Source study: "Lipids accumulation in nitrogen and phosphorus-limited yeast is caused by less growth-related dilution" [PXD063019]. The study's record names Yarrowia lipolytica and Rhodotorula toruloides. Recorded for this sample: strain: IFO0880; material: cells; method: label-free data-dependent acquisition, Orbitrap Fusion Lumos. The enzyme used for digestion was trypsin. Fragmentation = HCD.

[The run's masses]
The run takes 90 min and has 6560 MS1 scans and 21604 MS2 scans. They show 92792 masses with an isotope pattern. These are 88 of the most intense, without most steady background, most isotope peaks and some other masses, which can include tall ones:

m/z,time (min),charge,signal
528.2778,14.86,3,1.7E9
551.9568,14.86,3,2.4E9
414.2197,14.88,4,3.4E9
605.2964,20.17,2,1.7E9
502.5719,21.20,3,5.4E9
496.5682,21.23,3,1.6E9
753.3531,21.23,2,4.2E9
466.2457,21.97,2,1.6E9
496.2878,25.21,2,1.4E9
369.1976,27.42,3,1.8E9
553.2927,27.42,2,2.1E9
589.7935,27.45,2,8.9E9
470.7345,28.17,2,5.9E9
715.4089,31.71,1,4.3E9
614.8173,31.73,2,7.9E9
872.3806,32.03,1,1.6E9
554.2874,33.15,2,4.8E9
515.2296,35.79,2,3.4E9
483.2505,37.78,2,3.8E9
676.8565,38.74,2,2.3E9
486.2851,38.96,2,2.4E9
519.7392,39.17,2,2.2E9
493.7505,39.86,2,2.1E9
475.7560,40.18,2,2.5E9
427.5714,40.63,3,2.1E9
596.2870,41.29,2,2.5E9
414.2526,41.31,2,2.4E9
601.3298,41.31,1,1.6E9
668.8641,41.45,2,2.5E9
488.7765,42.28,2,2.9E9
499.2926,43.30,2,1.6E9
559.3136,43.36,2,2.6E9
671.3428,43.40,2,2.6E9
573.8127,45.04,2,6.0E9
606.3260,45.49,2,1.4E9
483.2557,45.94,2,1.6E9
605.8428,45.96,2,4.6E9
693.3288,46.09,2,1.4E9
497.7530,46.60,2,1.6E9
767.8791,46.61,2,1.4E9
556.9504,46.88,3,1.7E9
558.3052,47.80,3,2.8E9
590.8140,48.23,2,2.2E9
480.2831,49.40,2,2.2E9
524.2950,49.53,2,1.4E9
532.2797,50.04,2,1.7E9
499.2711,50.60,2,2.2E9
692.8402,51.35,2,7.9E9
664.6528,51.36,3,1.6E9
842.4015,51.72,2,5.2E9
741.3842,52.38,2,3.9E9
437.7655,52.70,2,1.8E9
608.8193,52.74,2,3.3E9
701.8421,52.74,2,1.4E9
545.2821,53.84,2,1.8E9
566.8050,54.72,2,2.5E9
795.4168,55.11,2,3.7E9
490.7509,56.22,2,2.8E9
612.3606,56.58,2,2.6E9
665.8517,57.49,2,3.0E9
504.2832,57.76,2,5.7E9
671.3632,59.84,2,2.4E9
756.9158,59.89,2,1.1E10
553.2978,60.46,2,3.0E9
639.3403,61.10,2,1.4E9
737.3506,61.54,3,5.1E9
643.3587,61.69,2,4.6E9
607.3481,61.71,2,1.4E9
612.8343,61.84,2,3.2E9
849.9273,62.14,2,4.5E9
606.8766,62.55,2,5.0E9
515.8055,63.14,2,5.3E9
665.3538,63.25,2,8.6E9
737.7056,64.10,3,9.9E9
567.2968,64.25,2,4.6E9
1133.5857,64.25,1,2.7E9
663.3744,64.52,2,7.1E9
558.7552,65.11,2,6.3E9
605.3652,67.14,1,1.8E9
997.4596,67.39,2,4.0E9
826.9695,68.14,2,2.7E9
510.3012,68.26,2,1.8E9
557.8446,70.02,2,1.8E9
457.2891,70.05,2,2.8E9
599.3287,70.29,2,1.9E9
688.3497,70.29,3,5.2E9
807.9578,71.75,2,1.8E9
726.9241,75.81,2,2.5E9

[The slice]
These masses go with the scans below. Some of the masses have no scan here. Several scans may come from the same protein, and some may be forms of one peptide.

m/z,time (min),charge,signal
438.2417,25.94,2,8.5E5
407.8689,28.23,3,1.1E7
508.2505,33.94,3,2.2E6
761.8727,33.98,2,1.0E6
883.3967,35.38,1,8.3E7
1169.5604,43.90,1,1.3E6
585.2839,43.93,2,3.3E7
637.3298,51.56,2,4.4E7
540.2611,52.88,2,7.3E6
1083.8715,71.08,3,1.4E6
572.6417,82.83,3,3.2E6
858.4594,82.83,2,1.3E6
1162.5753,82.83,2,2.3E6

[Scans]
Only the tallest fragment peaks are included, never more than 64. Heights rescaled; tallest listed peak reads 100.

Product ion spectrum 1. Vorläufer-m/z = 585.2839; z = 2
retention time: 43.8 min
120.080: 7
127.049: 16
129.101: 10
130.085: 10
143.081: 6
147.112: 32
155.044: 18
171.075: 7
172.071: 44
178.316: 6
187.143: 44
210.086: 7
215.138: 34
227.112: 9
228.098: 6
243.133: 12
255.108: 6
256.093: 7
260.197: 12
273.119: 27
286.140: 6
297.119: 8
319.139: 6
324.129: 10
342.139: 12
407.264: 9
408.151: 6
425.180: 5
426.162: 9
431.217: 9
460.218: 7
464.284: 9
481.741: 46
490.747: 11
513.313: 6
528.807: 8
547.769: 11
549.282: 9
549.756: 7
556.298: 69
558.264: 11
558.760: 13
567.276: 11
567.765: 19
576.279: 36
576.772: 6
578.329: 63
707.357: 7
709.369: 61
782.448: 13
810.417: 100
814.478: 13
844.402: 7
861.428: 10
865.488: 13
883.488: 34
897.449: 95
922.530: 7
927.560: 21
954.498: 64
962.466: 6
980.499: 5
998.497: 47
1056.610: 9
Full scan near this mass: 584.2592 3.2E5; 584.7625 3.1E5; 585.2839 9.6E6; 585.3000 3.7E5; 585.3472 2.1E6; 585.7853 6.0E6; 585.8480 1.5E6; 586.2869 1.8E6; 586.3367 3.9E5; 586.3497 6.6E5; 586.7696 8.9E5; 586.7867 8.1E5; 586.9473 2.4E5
Rank 1: GNTSTMGNFIK (confidence 0.99)
Peak identities: 120.080 (imm F), 129.101 (y1-H2O), 130.085 (y1-NH3), 147.112 (y1), 155.044 (b2-NH3), 172.071 (b2), 255.108 (b3-H2O), 256.093 (b3-NH3), 260.197 (y2), 273.119 (b3), 319.139 (GNF internal), 342.139 (b4-H2O), 407.264 (y3), 490.747 (y9-H2O(2+)), 547.769 (y10-H2O(2+)), 576.279 (precursor-H2O(2+)), 576.772 (precursor-NH3(2+)), 578.329 (y5), 709.369 (y6), 810.417 (y7), 897.449 (y8), 998.497 (y9)

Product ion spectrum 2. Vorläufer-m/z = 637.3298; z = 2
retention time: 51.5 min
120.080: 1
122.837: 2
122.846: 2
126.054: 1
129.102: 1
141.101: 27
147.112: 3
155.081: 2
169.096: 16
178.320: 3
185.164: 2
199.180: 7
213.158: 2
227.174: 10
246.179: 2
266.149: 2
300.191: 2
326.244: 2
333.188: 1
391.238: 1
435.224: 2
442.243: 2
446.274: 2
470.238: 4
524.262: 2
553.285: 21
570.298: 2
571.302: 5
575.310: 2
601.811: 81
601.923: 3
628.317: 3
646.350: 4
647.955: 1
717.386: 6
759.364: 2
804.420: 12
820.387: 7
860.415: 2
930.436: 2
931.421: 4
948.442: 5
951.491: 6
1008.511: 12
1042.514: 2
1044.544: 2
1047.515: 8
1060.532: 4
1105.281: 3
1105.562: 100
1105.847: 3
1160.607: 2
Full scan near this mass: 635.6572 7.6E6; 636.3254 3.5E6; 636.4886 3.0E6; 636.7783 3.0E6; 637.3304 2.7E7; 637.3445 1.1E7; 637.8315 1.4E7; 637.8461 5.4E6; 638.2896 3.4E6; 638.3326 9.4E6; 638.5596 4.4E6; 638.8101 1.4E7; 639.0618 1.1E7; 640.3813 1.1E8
Rank 1: APPGFSAAELASR (confidence 0.99)
Peak identities: 120.080 (imm F), 141.101 (a2), 155.081 (PG internal), 169.096 (b2), 266.149 (b3), 333.188 (y3), 442.243 (a5), 446.274 (y4), 470.238 (b5), 553.285 (y11(2+)), 575.310 (y5), 601.811 (y12(2+)), 646.350 (y6), 717.386 (y7), 804.420 (y8), 951.491 (y9), 1008.511 (y10), 1105.562 (y11)

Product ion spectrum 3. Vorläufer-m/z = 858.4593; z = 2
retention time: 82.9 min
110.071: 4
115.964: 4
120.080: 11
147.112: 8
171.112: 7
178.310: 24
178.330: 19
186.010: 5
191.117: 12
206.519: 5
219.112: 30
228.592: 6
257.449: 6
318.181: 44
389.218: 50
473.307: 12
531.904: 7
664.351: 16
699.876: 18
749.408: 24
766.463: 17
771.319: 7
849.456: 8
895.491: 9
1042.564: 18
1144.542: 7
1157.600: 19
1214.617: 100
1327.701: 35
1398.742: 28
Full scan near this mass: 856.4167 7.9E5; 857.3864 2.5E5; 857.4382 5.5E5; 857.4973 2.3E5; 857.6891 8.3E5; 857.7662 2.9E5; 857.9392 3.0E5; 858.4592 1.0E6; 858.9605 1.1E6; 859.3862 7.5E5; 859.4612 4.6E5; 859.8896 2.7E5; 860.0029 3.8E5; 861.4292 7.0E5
Rank 1: AFVAIGDFEGHVGLGVK (confidence 0.99)
Peak identities: 110.071 (imm H), 120.080 (imm F), 147.112 (y1), 171.112 (VA internal), 191.117 (a2), 219.112 (b2), 318.181 (b3), 389.218 (b4), 473.307 (y5), 664.351 (y13(2+)), 699.876 (y14(2+)), 749.408 (y15(2+)), 766.463 (y8), 849.456 (precursor-H2O(2+)), 895.491 (y9), 1042.564 (y10), 1144.542 (b11), 1157.600 (y11), 1214.617 (y12), 1327.701 (y13), 1398.742 (y14)

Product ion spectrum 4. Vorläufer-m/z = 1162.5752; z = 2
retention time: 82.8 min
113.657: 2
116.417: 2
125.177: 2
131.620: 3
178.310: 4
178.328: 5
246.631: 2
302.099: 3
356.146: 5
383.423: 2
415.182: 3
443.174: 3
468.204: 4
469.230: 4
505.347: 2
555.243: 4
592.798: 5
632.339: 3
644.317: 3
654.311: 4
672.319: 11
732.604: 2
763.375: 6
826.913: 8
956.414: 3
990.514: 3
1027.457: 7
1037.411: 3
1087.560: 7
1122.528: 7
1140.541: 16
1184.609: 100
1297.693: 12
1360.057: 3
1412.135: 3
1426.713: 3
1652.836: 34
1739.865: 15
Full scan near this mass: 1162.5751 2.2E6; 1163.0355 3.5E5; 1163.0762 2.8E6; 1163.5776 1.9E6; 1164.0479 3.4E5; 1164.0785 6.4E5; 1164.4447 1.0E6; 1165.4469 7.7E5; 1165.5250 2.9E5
Rank 1: ALGEDVSPEELPPNIMGEALSR (confidence 0.90)
Peak identities: 302.099 (GED internal), 356.146 (PEE internal), 415.182 (LGED internal), 443.174 (SPEE internal), 468.204 (b5-H2O), 469.230 (PEEL internal), 592.798 (y11(2+)), 632.339 (y6), 654.311 (b7-H2O), 672.319 (b7), 763.375 (y7), 826.913 (y15(2+)), 990.514 (y9), 1027.457 (b10), 1087.560 (y10), 1122.528 (b11-H2O), 1140.541 (b11), 1184.609 (y11), 1297.693 (y12), 1426.713 (y13), 1652.836 (y15), 1739.865 (y16)

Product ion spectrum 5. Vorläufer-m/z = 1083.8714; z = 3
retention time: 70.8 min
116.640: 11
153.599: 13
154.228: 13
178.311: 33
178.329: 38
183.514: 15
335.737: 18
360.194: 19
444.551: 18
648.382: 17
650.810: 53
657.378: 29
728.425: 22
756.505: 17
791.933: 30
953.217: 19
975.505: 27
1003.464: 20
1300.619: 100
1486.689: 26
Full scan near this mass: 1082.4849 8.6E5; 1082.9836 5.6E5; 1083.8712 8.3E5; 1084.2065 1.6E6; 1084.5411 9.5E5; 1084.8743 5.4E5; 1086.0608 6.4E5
Rank 1: RPGPTPLPPSVLTAESYGEPSLDDVNAEGQR (confidence 0.60)
Peak identities: 360.194 (y3), 648.382 (b13-H2O(2+)), 650.810 (y12(2+)), 657.378 (b13(2+)), 791.933 (b16-H2O(2+)), 975.505 (b19(2+)), 1003.464 (y9), 1300.619 (y12), 1486.689 (y14)

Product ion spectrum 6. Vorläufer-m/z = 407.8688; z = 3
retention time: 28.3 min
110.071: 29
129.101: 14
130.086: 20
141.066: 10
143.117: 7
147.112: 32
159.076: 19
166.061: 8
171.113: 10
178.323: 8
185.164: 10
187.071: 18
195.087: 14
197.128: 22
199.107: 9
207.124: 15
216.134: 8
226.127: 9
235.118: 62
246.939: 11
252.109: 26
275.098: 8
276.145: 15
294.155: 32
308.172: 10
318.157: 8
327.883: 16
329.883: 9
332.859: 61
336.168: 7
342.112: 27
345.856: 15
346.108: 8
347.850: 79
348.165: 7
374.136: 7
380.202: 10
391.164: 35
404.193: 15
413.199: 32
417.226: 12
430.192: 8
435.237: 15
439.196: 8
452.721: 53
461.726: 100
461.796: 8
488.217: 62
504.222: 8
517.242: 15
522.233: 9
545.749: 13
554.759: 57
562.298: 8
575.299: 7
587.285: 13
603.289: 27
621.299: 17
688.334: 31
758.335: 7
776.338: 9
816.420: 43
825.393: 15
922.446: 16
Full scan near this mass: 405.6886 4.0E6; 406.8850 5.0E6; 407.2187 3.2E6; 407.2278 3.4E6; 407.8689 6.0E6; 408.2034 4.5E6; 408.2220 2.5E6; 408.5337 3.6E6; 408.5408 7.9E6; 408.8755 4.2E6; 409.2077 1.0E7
Rank 1: LGEPHTVP(+15.99)C(+125.05)K (confidence 0.75)
Peak identities: 110.071 (imm H), 129.101 (y1-H2O), 130.086 (y1-NH3), 143.117 (a2), 147.112 (y1), 159.076 (GE-CO internal), 171.113 (b2), 187.071 (GE internal), 207.124 (PH-CO internal), 235.118 (PH internal), 318.157 (b6(2+)), 336.168 (PHT internal), 342.112 (P(+15.99)C(+125.05) internal), 404.193 (y6-H2O(2+)), 413.199 (y6(2+)), 435.237 (PHTV internal), 452.721 (y7-H2O(2+)), 461.726 (y7(2+)), 488.217 (y3), 517.242 (y8-H2O(2+)), 545.749 (y9-H2O(2+)), 554.759 (y9(2+)), 587.285 (y4), 688.334 (y5), 776.338 (PHTVP(+15.99)C(+125.05) internal), 825.393 (y6), 922.446 (y7)

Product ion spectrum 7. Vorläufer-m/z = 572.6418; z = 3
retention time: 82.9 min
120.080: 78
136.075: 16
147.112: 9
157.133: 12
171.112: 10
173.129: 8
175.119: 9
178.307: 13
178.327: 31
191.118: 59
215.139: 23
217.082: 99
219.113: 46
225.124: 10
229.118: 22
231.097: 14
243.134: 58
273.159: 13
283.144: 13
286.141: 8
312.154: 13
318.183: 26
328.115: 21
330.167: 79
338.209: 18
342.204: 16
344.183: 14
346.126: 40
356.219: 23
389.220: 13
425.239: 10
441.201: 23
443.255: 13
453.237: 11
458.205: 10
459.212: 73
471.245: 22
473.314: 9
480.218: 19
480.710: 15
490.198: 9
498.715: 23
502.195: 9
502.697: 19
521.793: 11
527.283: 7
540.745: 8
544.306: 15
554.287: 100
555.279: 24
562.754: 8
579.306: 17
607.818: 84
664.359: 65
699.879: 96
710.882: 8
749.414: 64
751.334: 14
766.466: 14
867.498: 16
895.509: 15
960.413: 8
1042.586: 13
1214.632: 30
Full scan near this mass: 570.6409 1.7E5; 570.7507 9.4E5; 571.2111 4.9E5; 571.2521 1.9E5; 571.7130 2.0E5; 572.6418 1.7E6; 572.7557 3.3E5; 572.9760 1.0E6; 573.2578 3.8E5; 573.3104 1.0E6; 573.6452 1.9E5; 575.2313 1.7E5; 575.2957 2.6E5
The same neutral mass as scan 3, at another charge and at about the same time. The peaks in common include scan 3's y5, y8, y9, y10, y12, y13(2+), y14(2+) and y15(2+).
Rank 1: AFVAIGDFEGHVGLGVK (confidence 0.99)
Peak identities: 120.080 (imm F), 147.112 (y1), 191.118 (a2), 219.113 (b2), 286.141 (IGD internal), 318.183 (b3), 389.220 (b4), 473.314 (y5), 521.793 (y10(2+)), 579.306 (y11(2+)), 607.818 (y12(2+)), 664.359 (y13(2+)), 699.879 (y14(2+)), 749.414 (y15(2+)), 766.466 (y8), 895.509 (y9), 1042.586 (y10), 1214.632 (y12)

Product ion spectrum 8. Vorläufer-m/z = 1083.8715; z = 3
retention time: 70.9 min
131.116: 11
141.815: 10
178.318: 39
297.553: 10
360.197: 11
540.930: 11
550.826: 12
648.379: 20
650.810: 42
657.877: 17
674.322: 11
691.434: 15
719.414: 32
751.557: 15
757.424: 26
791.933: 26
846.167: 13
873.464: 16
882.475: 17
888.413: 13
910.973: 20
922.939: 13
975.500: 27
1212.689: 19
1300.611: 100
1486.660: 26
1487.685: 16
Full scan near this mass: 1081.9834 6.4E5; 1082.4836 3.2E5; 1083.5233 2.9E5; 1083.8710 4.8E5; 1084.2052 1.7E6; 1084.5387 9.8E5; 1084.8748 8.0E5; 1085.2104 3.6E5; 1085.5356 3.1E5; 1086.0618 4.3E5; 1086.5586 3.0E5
Rank 1: RPGPTPLPPSVLTAESYGEPSLDDVNAEGQR (confidence 0.90)
Peak identities: 360.197 (y3), 648.379 (b13-H2O(2+)), 650.810 (y12(2+)), 674.322 (y6), 719.414 (b7), 757.424 (b15(2+)), 791.933 (b16-H2O(2+)), 873.464 (b17-H2O(2+)), 882.475 (b17(2+)), 888.413 (y8), 910.973 (b18(2+)), 975.500 (b19(2+)), 1212.689 (b12), 1300.611 (y12), 1486.660 (y14)

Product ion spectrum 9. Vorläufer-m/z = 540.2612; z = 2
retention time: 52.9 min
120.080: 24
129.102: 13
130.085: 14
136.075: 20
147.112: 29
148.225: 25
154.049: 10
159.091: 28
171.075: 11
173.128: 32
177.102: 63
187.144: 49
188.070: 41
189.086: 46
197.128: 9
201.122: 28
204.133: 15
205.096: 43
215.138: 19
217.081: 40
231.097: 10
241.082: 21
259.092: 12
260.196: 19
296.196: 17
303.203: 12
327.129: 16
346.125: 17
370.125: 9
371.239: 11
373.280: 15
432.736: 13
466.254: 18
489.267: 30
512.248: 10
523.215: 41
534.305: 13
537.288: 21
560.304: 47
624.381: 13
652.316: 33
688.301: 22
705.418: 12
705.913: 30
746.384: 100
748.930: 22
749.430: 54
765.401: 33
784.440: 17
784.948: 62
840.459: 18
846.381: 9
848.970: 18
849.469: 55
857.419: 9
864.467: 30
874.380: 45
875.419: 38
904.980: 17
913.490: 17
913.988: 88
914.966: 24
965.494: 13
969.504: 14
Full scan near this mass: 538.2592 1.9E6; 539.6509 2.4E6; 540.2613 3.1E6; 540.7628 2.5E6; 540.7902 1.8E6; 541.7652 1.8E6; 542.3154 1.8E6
Rank 1: GFEWAGEVGK (confidence 0.99)
Peak identities: 120.080 (imm F), 129.102 (y1-H2O), 130.085 (y1-NH3), 147.112 (y1), 159.091 (imm W), 177.102 (a2), 204.133 (y2), 205.096 (b2), 303.203 (y3), 489.267 (y5), 560.304 (y6), 746.384 (y7), 857.419 (y8-H2O), 875.419 (y8)

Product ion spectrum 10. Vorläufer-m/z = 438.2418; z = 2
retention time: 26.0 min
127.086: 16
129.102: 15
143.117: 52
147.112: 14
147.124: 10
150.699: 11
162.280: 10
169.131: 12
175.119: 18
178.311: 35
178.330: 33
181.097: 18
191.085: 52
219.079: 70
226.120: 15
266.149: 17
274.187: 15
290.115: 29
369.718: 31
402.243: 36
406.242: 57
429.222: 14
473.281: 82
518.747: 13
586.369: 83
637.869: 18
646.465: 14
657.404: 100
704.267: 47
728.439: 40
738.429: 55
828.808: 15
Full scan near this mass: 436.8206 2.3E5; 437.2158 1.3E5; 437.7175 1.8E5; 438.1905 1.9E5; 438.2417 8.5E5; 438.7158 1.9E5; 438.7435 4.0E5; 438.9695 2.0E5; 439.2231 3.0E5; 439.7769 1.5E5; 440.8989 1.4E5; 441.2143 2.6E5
Rank 1: M(+15.99)AALAQVR (confidence 0.99)
Peak identities: 175.119 (y1), 191.085 (a2), 219.079 (b2), 226.120 (b3-CH4SO), 274.187 (y2), 290.115 (b3), 402.243 (y3), 406.242 (precursor-CH4SO(2+)), 473.281 (y4), 586.369 (y5), 657.404 (y6), 728.439 (y7)

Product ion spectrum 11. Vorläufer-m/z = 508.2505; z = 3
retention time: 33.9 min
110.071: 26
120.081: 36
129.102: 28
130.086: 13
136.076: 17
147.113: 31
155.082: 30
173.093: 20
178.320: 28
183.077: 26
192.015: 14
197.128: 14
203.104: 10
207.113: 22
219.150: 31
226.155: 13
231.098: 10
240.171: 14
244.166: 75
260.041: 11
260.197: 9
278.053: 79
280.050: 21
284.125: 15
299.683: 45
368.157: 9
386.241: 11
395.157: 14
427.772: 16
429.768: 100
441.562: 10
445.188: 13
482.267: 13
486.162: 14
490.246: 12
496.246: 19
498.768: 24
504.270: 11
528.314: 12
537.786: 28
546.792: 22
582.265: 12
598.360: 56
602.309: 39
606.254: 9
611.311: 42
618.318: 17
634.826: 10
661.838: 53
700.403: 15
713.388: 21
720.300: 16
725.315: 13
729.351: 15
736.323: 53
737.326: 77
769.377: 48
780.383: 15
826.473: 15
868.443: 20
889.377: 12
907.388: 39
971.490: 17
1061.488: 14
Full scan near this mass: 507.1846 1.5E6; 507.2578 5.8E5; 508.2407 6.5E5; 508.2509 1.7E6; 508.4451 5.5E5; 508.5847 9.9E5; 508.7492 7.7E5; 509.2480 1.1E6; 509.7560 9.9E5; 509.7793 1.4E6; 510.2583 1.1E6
Rank 1: EATEEHIDPASVPK (confidence 0.99)
Peak identities: 110.071 (imm H), 129.102 (y1-H2O), 130.086 (y1-NH3), 147.113 (y1), 173.093 (a2), 183.077 (b2-H2O), 226.155 (y2-H2O), 244.166 (y2), 284.125 (b3-H2O), 299.683 (y6(2+)), 441.562 (y12(3+)), 482.267 (y9(2+)), 537.786 (y10-H2O(2+)), 546.792 (y10(2+)), 598.360 (y6), 602.309 (y11-H2O(2+)), 611.311 (y11(2+)), 661.838 (y12(2+)), 713.388 (y7), 826.473 (y8), 907.388 (b8-H2O)

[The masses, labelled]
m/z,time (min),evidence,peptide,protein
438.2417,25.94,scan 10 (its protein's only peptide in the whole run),M(+15.99)AALAQVR,General substrate transporter (A0A0K3CAN8) (rests on one peptide)
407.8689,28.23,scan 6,LGEPHTVP(+15.99)C(+125.05)K (uncertain),"Small ribosomal subunit protein uS5 (A0A061AXW8), if the peptide is right"
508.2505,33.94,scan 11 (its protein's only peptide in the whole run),EATEEHIDPASVPK,"Thiamine pyrophosphate enzyme, N-terminal TPP binding domain-domain containing protein (A0A2S9ZXY3) (rests on one peptide)"
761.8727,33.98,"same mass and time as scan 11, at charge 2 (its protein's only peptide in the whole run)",EATEEHIDPASVPK,"Thiamine pyrophosphate enzyme, N-terminal TPP binding domain-domain containing protein (A0A2S9ZXY3) (rests on one peptide)"
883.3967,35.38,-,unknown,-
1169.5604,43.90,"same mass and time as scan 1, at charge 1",GNTSTMGNFIK,Small ribosomal subunit protein uS5 (A0A061AXW8)
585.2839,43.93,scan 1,GNTSTMGNFIK,Small ribosomal subunit protein uS5 (A0A061AXW8)
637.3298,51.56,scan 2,APPGFSAAELASR,BY PROTMAP: gi|647403442|emb|CDR49556.1| RHTO0S28e00342g1_1 [Rhodosporidium toruloides] (A0A0K3CI09)
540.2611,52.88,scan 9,GFEWAGEVGK,BY PROTMAP: gi|647403442|emb|CDR49556.1| RHTO0S28e00342g1_1 [Rhodosporidium toruloides] (A0A0K3CI09)
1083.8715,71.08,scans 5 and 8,RPGPTPLPPSVLTAESYGEPSLDDVNAEGQR,BY PROTMAP: gi|647403442|emb|CDR49556.1| RHTO0S28e00342g1_1 [Rhodosporidium toruloides] (A0A0K3CI09)
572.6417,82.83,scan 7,AFVAIGDFEGHVGLGVK,Small ribosomal subunit protein uS5 (A0A061AXW8)
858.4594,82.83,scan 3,AFVAIGDFEGHVGLGVK,Small ribosomal subunit protein uS5 (A0A061AXW8)
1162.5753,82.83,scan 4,ALGEDVSPEELPPNIMGEALSR,BY PROTMAP: gi|647403442|emb|CDR49556.1| RHTO0S28e00342g1_1 [Rhodosporidium toruloides] (A0A0K3CI09)

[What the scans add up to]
- Scans 1, 3 and 7: 2 peptides of Small ribosomal subunit protein uS5 (FGENESH: predicted gene_3.548, A0A061AXW8). These scans cover residues 103-119 and 205-215 of its 258 residues. Scan 6 may belong here too.
- Scans 2, 4, 8 and 9: 4 peptides of BY PROTMAP: gi|647403442|emb|CDR49556.1| RHTO0S28e00342g1_1 [Rhodosporidium toruloides] (FGENESH: predicted gene_5.247, A0A0K3CI09). These scans cover residues 399-408, 1163-1184, 1506-1518 and 1645-1675 of its 1715 residues. Scan 5 may belong here too.